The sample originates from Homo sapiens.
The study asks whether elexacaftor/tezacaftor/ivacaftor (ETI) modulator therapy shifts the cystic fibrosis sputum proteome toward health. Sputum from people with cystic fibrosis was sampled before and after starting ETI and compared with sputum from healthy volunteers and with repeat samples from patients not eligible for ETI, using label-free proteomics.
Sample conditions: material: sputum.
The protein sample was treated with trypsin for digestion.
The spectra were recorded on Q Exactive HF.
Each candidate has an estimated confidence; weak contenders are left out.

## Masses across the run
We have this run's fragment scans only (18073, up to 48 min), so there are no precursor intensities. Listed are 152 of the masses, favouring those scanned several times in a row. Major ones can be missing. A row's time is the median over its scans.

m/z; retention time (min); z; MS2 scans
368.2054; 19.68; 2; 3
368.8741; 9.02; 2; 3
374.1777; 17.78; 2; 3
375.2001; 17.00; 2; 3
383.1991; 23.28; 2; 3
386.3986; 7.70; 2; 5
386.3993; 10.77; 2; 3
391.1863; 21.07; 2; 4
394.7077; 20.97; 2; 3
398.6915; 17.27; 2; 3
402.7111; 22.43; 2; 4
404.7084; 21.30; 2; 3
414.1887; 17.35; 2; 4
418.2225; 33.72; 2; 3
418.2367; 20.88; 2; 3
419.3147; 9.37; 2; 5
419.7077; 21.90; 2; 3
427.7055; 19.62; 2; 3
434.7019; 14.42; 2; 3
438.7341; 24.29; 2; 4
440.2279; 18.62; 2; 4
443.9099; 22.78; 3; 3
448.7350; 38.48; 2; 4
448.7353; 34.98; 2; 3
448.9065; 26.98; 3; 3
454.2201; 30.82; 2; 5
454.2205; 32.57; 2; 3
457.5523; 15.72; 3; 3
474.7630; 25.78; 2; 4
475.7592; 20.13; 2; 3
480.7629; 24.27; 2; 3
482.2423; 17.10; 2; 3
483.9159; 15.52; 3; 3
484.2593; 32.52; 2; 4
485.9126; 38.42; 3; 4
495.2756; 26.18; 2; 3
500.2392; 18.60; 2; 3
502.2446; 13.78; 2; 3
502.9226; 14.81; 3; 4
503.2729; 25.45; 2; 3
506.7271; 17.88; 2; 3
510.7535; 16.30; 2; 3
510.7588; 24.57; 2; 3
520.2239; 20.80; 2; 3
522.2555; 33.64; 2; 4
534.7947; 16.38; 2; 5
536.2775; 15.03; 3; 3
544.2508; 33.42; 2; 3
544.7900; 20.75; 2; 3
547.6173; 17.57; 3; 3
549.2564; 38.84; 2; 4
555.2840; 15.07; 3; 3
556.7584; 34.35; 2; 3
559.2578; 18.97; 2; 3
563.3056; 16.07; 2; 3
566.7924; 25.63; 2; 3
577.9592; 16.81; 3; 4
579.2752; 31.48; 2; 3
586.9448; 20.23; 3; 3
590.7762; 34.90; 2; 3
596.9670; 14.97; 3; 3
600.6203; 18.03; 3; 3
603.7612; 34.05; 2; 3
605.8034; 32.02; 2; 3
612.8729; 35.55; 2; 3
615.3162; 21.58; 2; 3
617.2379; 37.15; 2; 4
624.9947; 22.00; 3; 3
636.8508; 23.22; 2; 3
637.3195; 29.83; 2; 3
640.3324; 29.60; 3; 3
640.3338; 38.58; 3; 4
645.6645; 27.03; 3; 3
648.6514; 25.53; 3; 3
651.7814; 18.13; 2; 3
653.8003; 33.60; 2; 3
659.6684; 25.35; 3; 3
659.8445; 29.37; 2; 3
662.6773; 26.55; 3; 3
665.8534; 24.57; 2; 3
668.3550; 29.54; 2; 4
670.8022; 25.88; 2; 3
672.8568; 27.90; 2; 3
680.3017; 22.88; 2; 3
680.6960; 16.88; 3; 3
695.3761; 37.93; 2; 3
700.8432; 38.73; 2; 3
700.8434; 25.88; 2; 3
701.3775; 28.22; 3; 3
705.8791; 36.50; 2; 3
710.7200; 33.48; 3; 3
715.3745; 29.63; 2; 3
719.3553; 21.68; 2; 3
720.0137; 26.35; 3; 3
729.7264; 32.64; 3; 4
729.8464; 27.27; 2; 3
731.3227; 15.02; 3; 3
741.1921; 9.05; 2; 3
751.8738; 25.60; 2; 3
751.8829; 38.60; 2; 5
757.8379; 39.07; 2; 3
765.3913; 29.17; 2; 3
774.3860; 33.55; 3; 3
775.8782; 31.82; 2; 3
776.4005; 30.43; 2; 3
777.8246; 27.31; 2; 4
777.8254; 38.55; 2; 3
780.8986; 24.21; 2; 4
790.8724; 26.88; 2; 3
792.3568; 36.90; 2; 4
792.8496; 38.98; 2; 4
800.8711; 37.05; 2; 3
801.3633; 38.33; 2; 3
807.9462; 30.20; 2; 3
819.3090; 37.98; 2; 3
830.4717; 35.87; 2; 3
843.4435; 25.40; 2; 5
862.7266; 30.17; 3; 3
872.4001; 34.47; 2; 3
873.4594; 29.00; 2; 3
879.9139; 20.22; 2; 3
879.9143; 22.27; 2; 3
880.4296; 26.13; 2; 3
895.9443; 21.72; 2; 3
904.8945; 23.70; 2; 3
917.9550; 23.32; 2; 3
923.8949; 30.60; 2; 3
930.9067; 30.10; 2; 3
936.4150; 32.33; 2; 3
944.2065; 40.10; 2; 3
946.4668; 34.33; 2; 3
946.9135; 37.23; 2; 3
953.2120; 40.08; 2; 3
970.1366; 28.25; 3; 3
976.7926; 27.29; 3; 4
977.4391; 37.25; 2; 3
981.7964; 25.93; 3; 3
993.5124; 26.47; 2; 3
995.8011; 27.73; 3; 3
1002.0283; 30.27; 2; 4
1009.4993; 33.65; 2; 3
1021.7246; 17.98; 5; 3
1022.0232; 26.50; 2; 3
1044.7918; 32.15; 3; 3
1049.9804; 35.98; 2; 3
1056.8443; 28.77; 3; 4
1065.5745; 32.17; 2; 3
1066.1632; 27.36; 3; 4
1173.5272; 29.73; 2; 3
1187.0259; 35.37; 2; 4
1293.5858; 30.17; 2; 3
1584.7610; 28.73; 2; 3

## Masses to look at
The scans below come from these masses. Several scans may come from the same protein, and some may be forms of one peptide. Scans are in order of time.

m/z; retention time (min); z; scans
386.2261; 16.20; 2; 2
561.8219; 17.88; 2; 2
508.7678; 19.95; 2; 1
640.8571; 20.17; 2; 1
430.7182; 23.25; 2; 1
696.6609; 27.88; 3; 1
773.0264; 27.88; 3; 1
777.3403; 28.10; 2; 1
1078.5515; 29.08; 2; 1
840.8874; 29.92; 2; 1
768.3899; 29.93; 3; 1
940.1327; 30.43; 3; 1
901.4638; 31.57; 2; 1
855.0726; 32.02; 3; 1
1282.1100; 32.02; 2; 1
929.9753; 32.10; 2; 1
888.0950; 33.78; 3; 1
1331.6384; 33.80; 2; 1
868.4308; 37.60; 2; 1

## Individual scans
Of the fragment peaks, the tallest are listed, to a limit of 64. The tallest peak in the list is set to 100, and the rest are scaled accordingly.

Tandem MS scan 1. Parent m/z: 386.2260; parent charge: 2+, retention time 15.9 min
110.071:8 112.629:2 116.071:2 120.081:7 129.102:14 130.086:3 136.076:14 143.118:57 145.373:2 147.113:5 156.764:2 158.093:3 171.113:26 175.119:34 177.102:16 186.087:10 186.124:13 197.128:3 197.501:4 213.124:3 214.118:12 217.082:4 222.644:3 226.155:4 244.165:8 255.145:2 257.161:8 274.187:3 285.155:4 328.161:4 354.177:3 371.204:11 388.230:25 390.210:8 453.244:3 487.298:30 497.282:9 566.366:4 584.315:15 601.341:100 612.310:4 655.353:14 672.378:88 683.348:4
Rank 1: VANVNVR
Reliability: confident
Protein: Neutrophil elastase (ELANE, P08246)
Fragment annotation:
- 143.12: a2
- 158.09: y1-NH3
- 171.11: b2
- 175.12: y1
- 186.09: internal AN
- 186.12: internal NV-CO
- 214.12: internal NV
- 257.16: a3
- 274.19: y2
- 285.16: b3
- 328.16: internal NVN
- 371.20: y3-NH3
- 388.23: y3
- 487.30: y4
- 584.32: y5-NH3
- 601.34: y5
- 655.35: y6-NH3
- 672.38: y6

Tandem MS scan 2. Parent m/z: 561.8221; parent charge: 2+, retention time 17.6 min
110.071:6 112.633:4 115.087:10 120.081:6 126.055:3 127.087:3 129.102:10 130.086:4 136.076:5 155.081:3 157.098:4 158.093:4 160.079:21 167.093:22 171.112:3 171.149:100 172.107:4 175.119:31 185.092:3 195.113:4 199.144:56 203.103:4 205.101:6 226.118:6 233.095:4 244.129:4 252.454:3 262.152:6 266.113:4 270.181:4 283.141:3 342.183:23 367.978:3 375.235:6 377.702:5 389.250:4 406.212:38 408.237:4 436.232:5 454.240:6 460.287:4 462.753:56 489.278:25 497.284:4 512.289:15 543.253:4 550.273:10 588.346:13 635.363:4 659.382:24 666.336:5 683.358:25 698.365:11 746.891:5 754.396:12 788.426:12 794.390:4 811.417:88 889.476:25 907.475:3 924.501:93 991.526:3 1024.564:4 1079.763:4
Rank 1: VVLGAH(cam)NLSR
Reliability: probable
Protein: Neutrophil elastase (ELANE, P08246)
Fragment annotation:
- 110.07: Imm-H
- 158.09: y1-NH3
- 171.11: internal LG
- 171.15: a2
- 175.12: y1
- 199.14: b2
- 262.15: y2
- 270.18: internal VLG
- 342.18: y5^2
- 375.24: y3
- 377.70: y6^2
- 406.21: y7^2
- 436.23: internal LGAH(cam)
- 454.24: y8-NH3^2
- 462.75: y8^2
- 489.28: y4
- 512.29: y9^2
- 666.34: y5-NH3
- 683.36: y5
- 754.40: y6
- 794.39: y7-NH3
- 811.42: y7
- 907.48: y8-NH3
- 924.50: y8

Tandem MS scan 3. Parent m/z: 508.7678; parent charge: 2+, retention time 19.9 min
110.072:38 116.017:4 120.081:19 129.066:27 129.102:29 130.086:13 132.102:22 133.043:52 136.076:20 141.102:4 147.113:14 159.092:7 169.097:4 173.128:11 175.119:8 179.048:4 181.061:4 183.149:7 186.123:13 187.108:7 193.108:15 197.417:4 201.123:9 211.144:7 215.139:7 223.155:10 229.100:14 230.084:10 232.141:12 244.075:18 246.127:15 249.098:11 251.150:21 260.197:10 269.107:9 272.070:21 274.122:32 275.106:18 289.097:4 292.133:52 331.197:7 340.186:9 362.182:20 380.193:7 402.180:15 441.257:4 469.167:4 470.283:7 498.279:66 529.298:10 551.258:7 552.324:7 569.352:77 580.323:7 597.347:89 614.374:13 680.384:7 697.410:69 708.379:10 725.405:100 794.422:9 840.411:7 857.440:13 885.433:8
Rank 1: RLGNGVQC(cam)L
Reliability: confident
Protein: Neutrophil elastase (ELANE, P08246)
Fragment annotation:
- 132.10: y1
- 133.04: Imm-C(cam)
- 274.12: y2-H2O
- 292.13: y2
- 402.18: y3-H2O
- 441.26: b4
- 470.28: a5
- 498.28: b5
- 569.35: a6
- 580.32: b6-NH3
- 597.35: b6
- 697.41: a7
- 708.38: b7-NH3
- 725.41: b7
- 857.44: a8
- 885.43: b8

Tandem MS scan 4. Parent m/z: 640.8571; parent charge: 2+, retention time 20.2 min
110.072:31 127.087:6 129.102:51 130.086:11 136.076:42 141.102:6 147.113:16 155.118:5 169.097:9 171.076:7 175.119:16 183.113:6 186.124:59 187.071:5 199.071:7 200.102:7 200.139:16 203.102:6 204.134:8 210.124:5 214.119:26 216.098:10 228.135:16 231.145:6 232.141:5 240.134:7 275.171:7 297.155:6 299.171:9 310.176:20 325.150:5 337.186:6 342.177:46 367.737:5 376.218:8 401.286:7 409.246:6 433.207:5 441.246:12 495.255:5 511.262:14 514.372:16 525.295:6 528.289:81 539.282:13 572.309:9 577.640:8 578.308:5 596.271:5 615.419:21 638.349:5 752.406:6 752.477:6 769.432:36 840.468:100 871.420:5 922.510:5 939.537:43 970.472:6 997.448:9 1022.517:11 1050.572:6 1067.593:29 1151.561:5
Rank 1: NVQVAQLPAQGR
Reliability: confident
Protein: Neutrophil elastase (ELANE, P08246)
Fragment annotation:
- 141.10: internal PA-CO
- 169.10: internal PA
- 175.12: y1
- 186.12: a2
- 200.10: internal AQ
- 200.14: internal VQ-CO
- 214.12: b2
- 228.14: internal VQ
- 232.14: y2
- 297.16: internal PAQ
- 299.17: internal QVA
- 325.15: b3-NH3
- 342.18: b3
- 441.25: b4
- 495.26: b5-NH3
- 511.26: y5-NH3
- 528.29: y5
- 752.41: y7-NH3
- 769.43: y7
- 840.47: y8
- 922.51: y9-NH3
- 939.54: y9
- 1050.57: y10-NH3
- 1067.59: y10

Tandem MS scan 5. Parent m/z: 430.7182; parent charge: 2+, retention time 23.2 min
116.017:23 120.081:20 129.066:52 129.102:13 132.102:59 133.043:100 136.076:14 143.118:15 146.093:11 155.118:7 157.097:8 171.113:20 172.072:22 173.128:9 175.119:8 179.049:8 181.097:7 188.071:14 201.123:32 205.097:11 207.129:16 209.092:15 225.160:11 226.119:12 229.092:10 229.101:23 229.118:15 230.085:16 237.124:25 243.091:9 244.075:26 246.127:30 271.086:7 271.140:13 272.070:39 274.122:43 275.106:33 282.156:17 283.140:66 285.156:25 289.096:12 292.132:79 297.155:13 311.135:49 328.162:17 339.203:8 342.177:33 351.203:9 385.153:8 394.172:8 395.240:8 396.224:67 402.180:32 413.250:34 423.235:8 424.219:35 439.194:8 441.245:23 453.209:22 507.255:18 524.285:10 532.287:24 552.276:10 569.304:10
Against scan 3, this peptide measures about 156.10 Da lighter. Recurring here: that scan's y1 and y2. Moved by the same mass: that scan's b4 to 285.16 (b3 here), b5 to 342.18 (b4 here), b6 to 441.25 (b5 here), b7 to 569.30 (b6 here).
Rank 1: LGNGVQC(cam)L
Reliability: confident
Protein: Neutrophil elastase (ELANE, P08246)
Fragment annotation:
- 132.10: y1
- 133.04: Imm-C(cam)
- 143.12: a2
- 171.11: b2
- 229.09: internal GNG
- 271.14: internal NGV
- 274.12: y2-H2O
- 285.16: b3
- 292.13: y2
- 328.16: internal GNGV
- 342.18: b4
- 402.18: y3-H2O
- 413.25: a5
- 423.24: b5-H2O
- 424.22: b5-NH3
- 441.25: b5
- 552.28: b6-NH3
- 569.30: b6

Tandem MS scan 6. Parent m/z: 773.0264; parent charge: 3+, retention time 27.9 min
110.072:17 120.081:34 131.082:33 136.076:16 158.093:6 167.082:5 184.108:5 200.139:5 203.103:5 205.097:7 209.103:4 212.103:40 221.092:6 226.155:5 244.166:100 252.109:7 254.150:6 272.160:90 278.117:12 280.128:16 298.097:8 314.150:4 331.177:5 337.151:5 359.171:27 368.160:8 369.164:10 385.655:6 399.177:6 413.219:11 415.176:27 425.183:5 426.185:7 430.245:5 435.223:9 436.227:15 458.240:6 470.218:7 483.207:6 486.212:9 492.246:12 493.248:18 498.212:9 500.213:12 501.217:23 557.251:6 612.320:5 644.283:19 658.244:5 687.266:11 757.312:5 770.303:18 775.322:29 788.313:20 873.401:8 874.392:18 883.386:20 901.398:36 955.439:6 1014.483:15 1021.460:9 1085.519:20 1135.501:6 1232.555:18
Rank 1: GGHFC(cam)GATLIAPNFVMSAAHC(cam)V
Reliability: confident
Protein: Neutrophil elastase (ELANE, P08246)
Fragment annotation:
- 110.07: Imm-H
- 120.08: Imm-F
- 252.11: b3
- 278.12: y2
- 359.17: internal PNF
- 385.66: b8-H2O^2
- 399.18: b4
- 415.18: y3
- 458.24: internal PNFV
- 486.21: y4
- 557.25: y5
- 644.28: y6
- 687.27: b7
- 757.31: y7-H2O
- 770.30: b8-H2O
- 775.32: y7
- 788.31: b8
- 873.40: a9
- 874.39: y8
- 883.39: b9-H2O
- 901.40: b9
- 1014.48: b10
- 1021.46: y9
- 1085.52: b11
- 1135.50: y10
- 1232.56: y11

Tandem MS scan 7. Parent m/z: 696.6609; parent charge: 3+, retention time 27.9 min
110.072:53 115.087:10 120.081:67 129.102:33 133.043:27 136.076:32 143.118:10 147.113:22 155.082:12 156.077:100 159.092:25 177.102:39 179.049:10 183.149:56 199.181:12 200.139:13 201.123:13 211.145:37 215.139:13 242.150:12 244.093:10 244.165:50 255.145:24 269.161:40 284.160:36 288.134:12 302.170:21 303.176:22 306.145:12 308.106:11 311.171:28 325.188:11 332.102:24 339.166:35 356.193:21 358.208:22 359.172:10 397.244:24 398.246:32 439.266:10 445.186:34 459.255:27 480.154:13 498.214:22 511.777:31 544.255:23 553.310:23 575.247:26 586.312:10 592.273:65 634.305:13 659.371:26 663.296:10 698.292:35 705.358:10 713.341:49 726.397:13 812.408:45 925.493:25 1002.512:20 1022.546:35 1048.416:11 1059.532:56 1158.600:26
Rank 1: QAGVC(cam)FGDSGSPLVC(cam)NGLIH
Reliability: confident
Protein: Neutrophil elastase (ELANE, P08246)
Fragment annotation:
- 110.07: Imm-H
- 120.08: Imm-F
- 133.04: Imm-C(cam)
- 156.08: y1
- 269.16: y2
- 332.10: internal C(cam)NG
- 339.17: b4-NH3
- 356.19: b4
- 397.24: internal SPLV
- 439.27: y4
- 445.19: internal C(cam)NGL
- 480.15: internal C(cam)FGD
- 498.21: b5-H2O
- 511.78: y9^2
- 553.31: y5
- 663.30: b6
- 713.34: y6
- 812.41: y7
- 925.49: y8
- 1022.55: y9
- 1048.42: b11-H2O

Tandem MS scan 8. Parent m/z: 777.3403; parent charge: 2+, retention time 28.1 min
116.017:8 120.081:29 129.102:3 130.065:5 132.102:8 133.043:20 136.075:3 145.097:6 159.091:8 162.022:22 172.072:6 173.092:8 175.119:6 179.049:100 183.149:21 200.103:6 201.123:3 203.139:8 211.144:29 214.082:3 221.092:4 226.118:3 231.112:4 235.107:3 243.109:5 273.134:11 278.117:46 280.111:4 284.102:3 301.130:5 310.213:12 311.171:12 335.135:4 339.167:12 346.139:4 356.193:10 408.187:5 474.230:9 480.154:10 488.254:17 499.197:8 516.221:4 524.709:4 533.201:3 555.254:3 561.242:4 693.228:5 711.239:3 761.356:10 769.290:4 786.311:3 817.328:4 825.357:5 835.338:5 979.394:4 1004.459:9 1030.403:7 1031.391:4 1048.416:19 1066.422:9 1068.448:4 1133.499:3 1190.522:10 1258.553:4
Relative to scan 7, this peptide measures about 534.29 Da lighter. The peaks in common include scan 7's b4. Moved by the same mass: scan 7's y6 to 179.05 (y1 here), y7 to 278.12 (y2 here), y9 to 488.25 (y4 here).
Rank 1: QAGVC(cam)FGDSGSPLVC(cam)
Reliability: confident
Protein: Neutrophil elastase (ELANE, P08246)
Fragment annotation:
- 120.08: Imm-F
- 133.04: Imm-C(cam)
- 179.05: y1
- 183.15: internal PL-CO
- 200.10: b2
- 211.14: internal PL
- 278.12: y2
- 310.21: internal PLV
- 339.17: b4-NH3
- 356.19: b4
- 480.15: internal C(cam)FGD
- 488.25: y4
- 499.20: b5-NH3
- 516.22: b5
- 817.33: b8-H2O
- 835.34: b8
- 979.39: b10
- 1048.42: b11-H2O
- 1066.42: b11
- 1258.55: b13-H2O

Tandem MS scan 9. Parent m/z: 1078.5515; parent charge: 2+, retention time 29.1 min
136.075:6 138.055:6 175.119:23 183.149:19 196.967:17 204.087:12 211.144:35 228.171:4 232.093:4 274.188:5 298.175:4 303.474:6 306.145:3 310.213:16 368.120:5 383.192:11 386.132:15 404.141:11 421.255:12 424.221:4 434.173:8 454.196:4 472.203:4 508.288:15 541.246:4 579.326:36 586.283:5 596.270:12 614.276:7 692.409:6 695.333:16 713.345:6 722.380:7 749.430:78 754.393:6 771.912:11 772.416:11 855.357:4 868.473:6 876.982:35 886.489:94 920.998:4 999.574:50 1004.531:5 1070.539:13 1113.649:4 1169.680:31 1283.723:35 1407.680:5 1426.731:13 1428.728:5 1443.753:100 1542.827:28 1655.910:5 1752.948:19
Rank 1: GDSGSPLVC(cam)NGLIHGIASFVR
Reliability: confident
Protein: Neutrophil elastase (ELANE, P08246)
Fragment annotation:
- 175.12: y1
- 183.15: internal PL-CO
- 211.14: internal PL
- 232.09: a3
- 274.19: y2
- 298.18: internal SPL
- 306.15: internal ASF
- 310.21: internal PLV
- 386.13: b5-H2O
- 404.14: b5
- 421.26: y3
- 508.29: y4
- 579.33: y5
- 586.28: a7
- 596.27: b7-H2O
- 614.28: b7
- 692.41: y6
- 695.33: b8-H2O
- 713.35: b8
- 722.38: y13^2
- 749.43: y7
- 771.91: y14^2
- 772.42: y14^2 M+1
- 868.47: y8-H2O
- 876.98: y16^2
- 886.49: y8
- 999.57: y9
- 1169.68: y11
- 1283.72: y12
- 1407.68: b14
- 1426.73: y13-NH3
- 1443.75: y13
- 1542.83: y14
- 1655.91: y15
- 1752.95: y16

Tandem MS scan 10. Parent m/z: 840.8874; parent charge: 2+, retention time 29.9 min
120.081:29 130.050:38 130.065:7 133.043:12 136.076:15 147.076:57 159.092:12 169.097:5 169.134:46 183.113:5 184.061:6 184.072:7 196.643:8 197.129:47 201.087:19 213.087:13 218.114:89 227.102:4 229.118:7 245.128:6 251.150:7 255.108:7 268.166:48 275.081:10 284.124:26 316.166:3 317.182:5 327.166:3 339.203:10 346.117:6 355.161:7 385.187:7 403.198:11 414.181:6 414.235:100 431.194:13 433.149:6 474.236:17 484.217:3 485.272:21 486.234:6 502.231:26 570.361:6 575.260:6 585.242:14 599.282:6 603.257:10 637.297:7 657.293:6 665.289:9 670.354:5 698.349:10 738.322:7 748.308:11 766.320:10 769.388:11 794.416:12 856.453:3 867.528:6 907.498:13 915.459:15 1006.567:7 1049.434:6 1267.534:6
Rank 1: GGC(cam)ASGLYPDAFAPVAQ
Reliability: confident
Protein: Neutrophil elastase (ELANE, P08246)
Fragment annotation:
- 120.08: Imm-F
- 130.05: y1-NH3
- 133.04: Imm-C(cam)
- 136.08: Imm-Y
- 147.08: y1
- 169.10: internal AP
- 169.13: internal PV-CO
- 197.13: internal PV
- 201.09: y2-NH3
- 213.09: internal PD
- 218.11: y2
- 268.17: internal APV
- 275.08: b3
- 284.12: internal PDA
- 316.17: internal FAP
- 317.18: y3
- 339.20: internal APVA
- 346.12: b4
- 414.24: y4
- 431.19: internal PDAF
- 433.15: b5
- 485.27: y5
- 502.23: internal PDAFA
- 575.26: a7
- 585.24: b7-H2O
- 599.28: internal PDAFAP
- 603.26: b7
- 738.32: a8
- 748.31: b8-H2O
- 766.32: b8
- 915.46: y9
- 1049.43: b11
- 1267.53: b13

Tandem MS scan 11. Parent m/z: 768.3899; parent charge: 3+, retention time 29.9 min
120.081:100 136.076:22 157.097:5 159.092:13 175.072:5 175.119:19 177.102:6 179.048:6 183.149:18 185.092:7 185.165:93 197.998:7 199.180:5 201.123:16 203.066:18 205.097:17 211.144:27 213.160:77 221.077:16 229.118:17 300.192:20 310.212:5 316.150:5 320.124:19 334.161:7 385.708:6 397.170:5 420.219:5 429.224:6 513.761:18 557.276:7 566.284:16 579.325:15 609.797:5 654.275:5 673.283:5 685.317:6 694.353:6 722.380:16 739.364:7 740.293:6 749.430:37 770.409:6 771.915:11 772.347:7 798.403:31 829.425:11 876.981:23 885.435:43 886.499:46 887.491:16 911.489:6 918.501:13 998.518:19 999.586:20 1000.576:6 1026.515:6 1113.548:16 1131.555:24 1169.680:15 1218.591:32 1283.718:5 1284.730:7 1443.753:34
Relative to scan 9, the neutral mass is about 147.06 Da heavier. The peaks in common include scan 9's y5, y7, y11, y12, y13, y13^2, y14^2 and y16^2.
Rank 1: FGDSGSPLVC(cam)NGLIHGIASFVR
Reliability: confident
Protein: Neutrophil elastase (ELANE, P08246)
Fragment annotation:
- 120.08: Imm-F
- 175.12: y1
- 177.10: a2
- 205.10: b2
- 310.21: internal PLV
- 320.12: b3
- 579.33: y5
- 722.38: y13^2
- 749.43: y7
- 771.92: y14^2
- 876.98: y16^2
- 911.49: y17-H2O^2
- 1169.68: y11
- 1283.72: y12
- 1284.73: y12 M+1
- 1443.75: y13

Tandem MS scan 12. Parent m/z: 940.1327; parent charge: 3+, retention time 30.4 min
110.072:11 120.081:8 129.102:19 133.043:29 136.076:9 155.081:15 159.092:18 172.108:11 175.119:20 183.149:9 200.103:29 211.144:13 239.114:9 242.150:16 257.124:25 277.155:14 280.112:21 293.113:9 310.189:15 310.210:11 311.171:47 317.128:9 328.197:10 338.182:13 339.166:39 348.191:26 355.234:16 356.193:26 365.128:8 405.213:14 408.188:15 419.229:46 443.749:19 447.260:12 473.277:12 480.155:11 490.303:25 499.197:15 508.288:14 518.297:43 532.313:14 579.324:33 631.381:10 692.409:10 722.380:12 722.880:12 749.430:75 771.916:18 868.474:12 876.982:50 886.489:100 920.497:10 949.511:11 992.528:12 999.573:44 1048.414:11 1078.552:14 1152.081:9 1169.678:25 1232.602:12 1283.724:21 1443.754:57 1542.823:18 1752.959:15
Relative to scan 11, this peptide measures about 515.23 Da heavier. Recurring here: that scan's y5, y7, y11, y12, y13, y13^2, y14^2 and y16^2.
Rank 1: QAGVC(cam)FGDSGSPLVC(cam)NGLIHGIASFVR
Reliability: confident
Protein: Neutrophil elastase (ELANE, P08246)
Fragment annotation:
- 110.07: Imm-H
- 120.08: Imm-F
- 133.04: Imm-C(cam)
- 172.11: a2
- 175.12: y1
- 183.15: internal PL-CO
- 200.10: b2
- 211.14: internal PL
- 239.11: b3-H2O
- 242.15: internal GIA
- 257.12: b3
- 317.13: internal GVC(cam)
- 328.20: a4
- 338.18: b4-H2O
- 339.17: b4-NH3
- 356.19: b4
- 365.13: internal C(cam)FG
- 405.21: internal ASFV
- 419.23: internal IASF
- 443.75: y8^2
- 480.16: internal C(cam)FGD
- 499.20: b5-NH3
- 508.29: y4
- 579.32: y5
- 692.41: y6
- 722.38: y13^2
- 722.88: y13^2 M+1
- 749.43: y7
- 771.92: y14^2
- 868.47: y8-H2O
- 876.98: y16^2
- 886.49: y8
- 920.50: y17^2
- 992.53: y19^2
- 999.57: y9
- 1048.41: b11-H2O
- 1078.55: y21^2
- 1152.08: y22^2
- 1169.68: y11
- 1283.72: y12
- 1443.75: y13
- 1542.82: y14
- 1752.96: y16

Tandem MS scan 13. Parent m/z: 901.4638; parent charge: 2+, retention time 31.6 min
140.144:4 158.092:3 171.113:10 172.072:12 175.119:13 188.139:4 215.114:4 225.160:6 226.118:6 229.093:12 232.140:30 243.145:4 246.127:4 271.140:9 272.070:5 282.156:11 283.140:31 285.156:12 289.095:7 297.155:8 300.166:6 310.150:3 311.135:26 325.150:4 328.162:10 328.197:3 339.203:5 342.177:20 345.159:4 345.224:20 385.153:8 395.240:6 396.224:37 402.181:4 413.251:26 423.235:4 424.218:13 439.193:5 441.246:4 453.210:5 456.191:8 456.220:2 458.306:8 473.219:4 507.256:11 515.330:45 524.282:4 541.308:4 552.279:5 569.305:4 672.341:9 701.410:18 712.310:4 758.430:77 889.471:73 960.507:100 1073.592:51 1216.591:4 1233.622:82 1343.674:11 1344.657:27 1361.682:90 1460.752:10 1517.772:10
Compared with scan 5, the neutral mass is about 941.49 Da heavier. The peaks in common include scan 5's b2, b3, b4, b5 and b6. Moved by the same mass: scan 5's y1 to 1073.59 (y10 here), y2 to 1233.62 (y11 here).
Rank 1: LGNGVQC(cam)LAMGWGLLGR
Reliability: confident
Protein: Neutrophil elastase (ELANE, P08246)
Fragment annotation:
- 158.09: y1-NH3
- 171.11: b2
- 172.07: internal GN
- 175.12: y1
- 215.11: y2-NH3
- 229.09: internal GNG
- 232.14: y2
- 271.14: internal NGV
- 285.16: b3
- 289.10: internal QC(cam)
- 325.15: b4-NH3
- 328.16: internal GNGV
- 328.20: y3-NH3
- 342.18: b4
- 345.16: internal C(cam)LA
- 345.22: y3
- 402.18: internal QC(cam)L
- 413.25: a5
- 423.24: b5-H2O
- 424.22: b5-NH3
- 441.25: b5
- 458.31: y4
- 473.22: internal QC(cam)LA
- 515.33: y5
- 541.31: a6
- 552.28: b6-NH3
- 569.31: b6
- 701.41: y6
- 712.31: b7-NH3
- 758.43: y7
- 889.47: y8
- 960.51: y9
- 1073.59: y10
- 1216.59: y11-NH3
- 1233.62: y11
- 1344.66: y12-NH3
- 1361.68: y12
- 1460.75: y13
- 1517.77: y14

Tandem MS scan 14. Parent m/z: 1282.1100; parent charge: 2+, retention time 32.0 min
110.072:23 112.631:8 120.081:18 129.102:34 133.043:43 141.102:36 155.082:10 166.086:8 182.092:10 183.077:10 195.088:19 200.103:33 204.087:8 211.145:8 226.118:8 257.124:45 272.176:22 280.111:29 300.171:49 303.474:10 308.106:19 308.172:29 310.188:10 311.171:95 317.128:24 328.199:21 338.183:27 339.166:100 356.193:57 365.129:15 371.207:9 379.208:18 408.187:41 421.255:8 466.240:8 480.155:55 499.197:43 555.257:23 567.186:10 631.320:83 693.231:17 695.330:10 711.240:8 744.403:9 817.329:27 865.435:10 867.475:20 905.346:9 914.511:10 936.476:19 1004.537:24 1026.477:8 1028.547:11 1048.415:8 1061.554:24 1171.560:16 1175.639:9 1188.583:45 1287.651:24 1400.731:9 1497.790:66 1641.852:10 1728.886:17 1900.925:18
Against scan 12, the neutral mass is about 255.17 Da lighter. Recurring here: scan 12's b2, b3 and b4. Shifted by that mass: that scan's y8 to 631.32 (y6 here), y9 to 744.40 (y7 here), y11 to 914.51 (y9 here), y12 to 1028.55 (y10 here), y13 to 1188.58 (y11 here).
Rank 1: QAGVC(cam)FGDSGSPLVC(cam)NGLIHGIASF
Reliability: confident
Protein: Neutrophil elastase (ELANE, P08246)
Fragment annotation:
- 110.07: Imm-H
- 120.08: Imm-F
- 133.04: Imm-C(cam)
- 166.09: y1
- 182.09: b2-H2O
- 183.08: b2-NH3
- 195.09: internal HG
- 200.10: b2
- 211.15: internal PL
- 257.12: b3
- 280.11: internal C(cam)F-CO
- 308.11: internal C(cam)F
- 308.17: internal IHG
- 317.13: internal GVC(cam)
- 328.20: a4
- 338.18: b4-H2O
- 339.17: b4-NH3
- 356.19: b4
- 365.13: internal C(cam)FG
- 379.21: internal HGIA
- 421.26: internal GLIH
- 480.16: internal C(cam)FGD
- 499.20: b5-NH3
- 631.32: y6
- 744.40: y7
- 817.33: b8-H2O
- 905.35: b9-NH3
- 914.51: y9
- 1026.48: b20-H2O^2
- 1028.55: y10
- 1048.42: b11-H2O
- 1171.56: y11-NH3
- 1188.58: y11
- 1287.65: y12
- 1400.73: y13
- 1497.79: y14
- 1641.85: y16
- 1728.89: y17
- 1900.93: y19

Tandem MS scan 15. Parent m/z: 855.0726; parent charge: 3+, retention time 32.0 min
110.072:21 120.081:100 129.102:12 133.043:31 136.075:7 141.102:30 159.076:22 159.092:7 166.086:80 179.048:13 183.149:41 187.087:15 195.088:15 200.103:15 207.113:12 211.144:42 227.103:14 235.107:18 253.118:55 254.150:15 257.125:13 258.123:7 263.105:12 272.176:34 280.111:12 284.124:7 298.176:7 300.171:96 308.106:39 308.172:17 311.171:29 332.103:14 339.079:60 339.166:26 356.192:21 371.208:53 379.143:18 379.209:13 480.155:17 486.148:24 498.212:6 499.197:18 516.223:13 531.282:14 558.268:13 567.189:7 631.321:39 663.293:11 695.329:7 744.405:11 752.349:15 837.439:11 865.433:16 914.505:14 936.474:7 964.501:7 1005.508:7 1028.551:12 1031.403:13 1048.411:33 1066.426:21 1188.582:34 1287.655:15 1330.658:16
Same neutral mass as scan 14, at another charge and at about the same time. Recurring here: scan 14's b4, y1, y6, y7, y9, y10, y11 and y12.
Rank 1: QAGVC(cam)FGDSGSPLVC(cam)NGLIHGIASF
Reliability: confident
Protein: Neutrophil elastase (ELANE, P08246)
Fragment annotation:
- 110.07: Imm-H
- 120.08: Imm-F
- 133.04: Imm-C(cam)
- 166.09: y1
- 200.10: b2
- 235.11: y2-H2O
- 253.12: y2
- 257.13: b3
- 298.18: internal SPL
- 308.17: internal IHG
- 332.10: internal C(cam)NG
- 339.17: b4-NH3
- 356.19: b4
- 379.21: internal HGIA
- 480.16: internal C(cam)FGD
- 498.21: b5-H2O
- 499.20: b5-NH3
- 516.22: b5
- 631.32: y6
- 663.29: b6
- 744.41: y7
- 914.51: y9
- 1028.55: y10
- 1048.41: b11-H2O
- 1066.43: b11
- 1188.58: y11
- 1287.66: y12

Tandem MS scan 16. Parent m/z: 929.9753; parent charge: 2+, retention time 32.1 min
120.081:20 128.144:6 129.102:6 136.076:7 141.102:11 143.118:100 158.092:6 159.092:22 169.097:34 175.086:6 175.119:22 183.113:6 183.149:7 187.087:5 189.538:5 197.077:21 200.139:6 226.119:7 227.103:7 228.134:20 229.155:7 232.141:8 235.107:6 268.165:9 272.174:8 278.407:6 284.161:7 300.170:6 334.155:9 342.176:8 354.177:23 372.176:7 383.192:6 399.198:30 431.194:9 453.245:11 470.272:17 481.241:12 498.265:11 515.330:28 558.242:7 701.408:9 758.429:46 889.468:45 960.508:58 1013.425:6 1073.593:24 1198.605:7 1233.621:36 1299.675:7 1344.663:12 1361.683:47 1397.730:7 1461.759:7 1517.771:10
Compared with scan 13, this peptide measures about 57.02 Da heavier. The peaks in common include that scan's y6, y7, y8, y9, y10, y11, y12 and y14. Moved by the same mass: scan 13's b2 to 228.13, b3 to 342.18, b4 to 399.20, b5 to 498.27.
Rank 1: (cam)-LGNGVQC(cam)LAMGWGLLGR
Reliability: possible
Protein: Neutrophil elastase (ELANE, P08246), if the peptide is right
Fragment annotation:
- 143.12: a1
- 158.09: y1-NH3
- 159.09: Imm-W
- 175.12: y1
- 200.14: a2
- 228.13: b2
- 232.14: y2
- 342.18: b3
- 399.20: b4
- 470.27: a5
- 481.24: b5-NH3
- 498.27: b5
- 515.33: y5
- 701.41: y6
- 758.43: y7
- 889.47: y8
- 960.51: y9
- 1073.59: y10
- 1233.62: y11
- 1344.66: y12-NH3
- 1361.68: y12
- 1517.77: y14

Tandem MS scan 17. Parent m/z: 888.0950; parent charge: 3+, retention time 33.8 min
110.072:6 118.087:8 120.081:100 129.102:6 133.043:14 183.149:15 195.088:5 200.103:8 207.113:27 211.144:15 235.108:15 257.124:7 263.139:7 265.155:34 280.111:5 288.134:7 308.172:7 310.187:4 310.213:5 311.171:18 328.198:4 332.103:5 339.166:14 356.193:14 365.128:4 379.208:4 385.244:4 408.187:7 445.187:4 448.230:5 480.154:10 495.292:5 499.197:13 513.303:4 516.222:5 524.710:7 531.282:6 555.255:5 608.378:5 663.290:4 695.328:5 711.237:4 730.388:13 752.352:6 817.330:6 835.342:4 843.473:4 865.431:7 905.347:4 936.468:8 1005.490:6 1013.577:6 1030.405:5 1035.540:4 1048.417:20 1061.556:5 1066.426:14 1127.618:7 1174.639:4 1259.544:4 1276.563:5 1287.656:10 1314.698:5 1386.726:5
Relative to scan 14, this peptide measures about 99.06 Da heavier. The peaks in common include that scan's b2, b3 and b4. Shifted by that mass: scan 14's y6 to 730.39 (y7 here), y7 to 843.47 (y8 here), y9 to 1013.58 (y10 here), y10 to 1127.62 (y11 here), y11 to 1287.66 (y12 here).
Rank 1: QAGVC(cam)FGDSGSPLVC(cam)NGLIHGIASFV
Reliability: confident
Protein: Neutrophil elastase (ELANE, P08246)
Fragment annotation:
- 110.07: Imm-H
- 118.09: y1
- 120.08: Imm-F
- 133.04: Imm-C(cam)
- 183.15: internal PL-CO
- 195.09: internal HG
- 200.10: b2
- 207.11: internal SF-CO
- 211.14: internal PL
- 235.11: internal SF
- 257.12: b3
- 265.16: y2
- 308.17: internal IHG
- 310.21: internal PLV
- 328.20: a4
- 332.10: internal C(cam)NG
- 339.17: b4-NH3
- 356.19: b4
- 365.13: internal C(cam)FG
- 379.21: internal HGIA
- 445.19: internal C(cam)NGL
- 480.15: internal C(cam)FGD
- 499.20: b5-NH3
- 516.22: b5
- 663.29: b6
- 730.39: y7
- 817.33: b8-H2O
- 835.34: b8
- 843.47: y8
- 905.35: b9-NH3
- 1013.58: y10
- 1048.42: b11-H2O
- 1066.43: b11
- 1127.62: y11
- 1259.54: b13-NH3
- 1276.56: b13
- 1287.66: y12
- 1386.73: y13

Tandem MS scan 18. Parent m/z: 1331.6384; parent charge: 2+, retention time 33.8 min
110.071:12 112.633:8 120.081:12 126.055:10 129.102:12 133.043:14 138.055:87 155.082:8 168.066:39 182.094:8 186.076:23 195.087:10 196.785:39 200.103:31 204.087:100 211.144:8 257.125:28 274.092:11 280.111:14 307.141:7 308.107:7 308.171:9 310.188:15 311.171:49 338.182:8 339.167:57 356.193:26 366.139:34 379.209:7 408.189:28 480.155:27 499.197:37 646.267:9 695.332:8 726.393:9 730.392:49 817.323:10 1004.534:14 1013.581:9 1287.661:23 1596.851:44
Same neutral mass as scan 17, in a different charge state and at about the same time. The peaks in common include scan 17's b2, b3, b4, y7, y10 and y12.
Rank 1: QAGVC(cam)FGDSGSPLVC(cam)NGLIHGIASFV
Reliability: probable
Protein: Neutrophil elastase (ELANE, P08246)
Fragment annotation:
- 110.07: Imm-H
- 120.08: Imm-F
- 133.04: Imm-C(cam)
- 182.09: b2-H2O
- 200.10: b2
- 257.13: b3
- 308.17: internal IHG
- 338.18: b4-H2O
- 339.17: b4-NH3
- 356.19: b4
- 379.21: internal HGIA
- 480.16: internal C(cam)FGD
- 499.20: b5-NH3
- 646.27: b6-NH3
- 730.39: y7
- 817.32: b8-H2O
- 1013.58: y10
- 1287.66: y12
- 1596.85: y15

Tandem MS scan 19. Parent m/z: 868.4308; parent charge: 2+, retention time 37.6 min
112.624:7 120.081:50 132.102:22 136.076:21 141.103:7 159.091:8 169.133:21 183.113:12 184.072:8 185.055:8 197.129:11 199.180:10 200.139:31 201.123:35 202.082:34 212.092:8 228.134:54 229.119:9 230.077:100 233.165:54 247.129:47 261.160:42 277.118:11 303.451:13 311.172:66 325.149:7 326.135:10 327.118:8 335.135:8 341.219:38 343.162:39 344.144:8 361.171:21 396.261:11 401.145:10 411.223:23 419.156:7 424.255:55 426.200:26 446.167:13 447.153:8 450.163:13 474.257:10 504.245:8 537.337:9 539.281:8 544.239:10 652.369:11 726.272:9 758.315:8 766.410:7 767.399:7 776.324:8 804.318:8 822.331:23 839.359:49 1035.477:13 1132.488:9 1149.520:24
Rank 1: IFENGYDPVNLLNDI
Reliability: confident
Protein: Neutrophil elastase (ELANE, P08246)
Fragment annotation:
- 120.08: Imm-F
- 132.10: y1
- 136.08: Imm-Y
- 229.12: y2-H2O
- 233.17: a2
- 247.13: y2
- 261.16: b2
- 311.17: internal PVN
- 335.14: internal NGY
- 341.22: internal NLL
- 343.16: y3-H2O
- 344.14: y3-NH3
- 361.17: y3
- 424.26: internal PVNL
- 426.20: internal DPVN
- 450.16: internal NGYD
- 474.26: y4
- 504.25: b4
- 537.34: internal PVNLL
- 544.24: b5-NH3
- 822.33: b7-NH3
- 839.36: b7
- 1035.48: b9
- 1132.49: b10-NH3
- 1149.52: b10

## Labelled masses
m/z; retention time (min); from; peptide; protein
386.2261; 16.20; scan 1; VANVNVR; ELANE
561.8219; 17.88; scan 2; VVLGAH(cam)NLSR; ELANE
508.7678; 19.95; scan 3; RLGNGVQC(cam)L; ELANE
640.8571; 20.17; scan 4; NVQVAQLPAQGR; ELANE
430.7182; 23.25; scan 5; LGNGVQC(cam)L; ELANE
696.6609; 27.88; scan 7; QAGVC(cam)FGDSGSPLVC(cam)NGLIH; ELANE
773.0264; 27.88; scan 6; GGHFC(cam)GATLIAPNFVMSAAHC(cam)V; ELANE
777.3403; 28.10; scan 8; QAGVC(cam)FGDSGSPLVC(cam); ELANE
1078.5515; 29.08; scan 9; GDSGSPLVC(cam)NGLIHGIASFVR; ELANE
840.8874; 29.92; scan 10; GGC(cam)ASGLYPDAFAPVAQ; ELANE
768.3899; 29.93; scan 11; FGDSGSPLVC(cam)NGLIHGIASFVR; ELANE
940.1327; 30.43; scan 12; QAGVC(cam)FGDSGSPLVC(cam)NGLIHGIASFVR; ELANE
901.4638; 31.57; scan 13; LGNGVQC(cam)LAMGWGLLGR; ELANE
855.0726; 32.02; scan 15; QAGVC(cam)FGDSGSPLVC(cam)NGLIHGIASF; ELANE
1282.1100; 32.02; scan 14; QAGVC(cam)FGDSGSPLVC(cam)NGLIHGIASF; ELANE
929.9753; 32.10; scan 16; (cam)-LGNGVQC(cam)LAMGWGLLGR (uncertain); ELANE, if the peptide is right
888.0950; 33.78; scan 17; QAGVC(cam)FGDSGSPLVC(cam)NGLIHGIASFV; ELANE
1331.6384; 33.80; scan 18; QAGVC(cam)FGDSGSPLVC(cam)NGLIHGIASFV; ELANE
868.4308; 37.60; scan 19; IFENGYDPVNLLNDI; ELANE

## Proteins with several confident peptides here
- Scans 1, 2, 3, 4, 5, 6, 7, 8, 9, 10, 11, 12, 13, 14, 15, 17, 18 and 19: 16 peptides of Neutrophil elastase (ELANE, P08246). These scans cover residues 51-78, 82-91, 104-118, 132-161 and 194-237 of its 267 residues. Scan 16 may belong here too.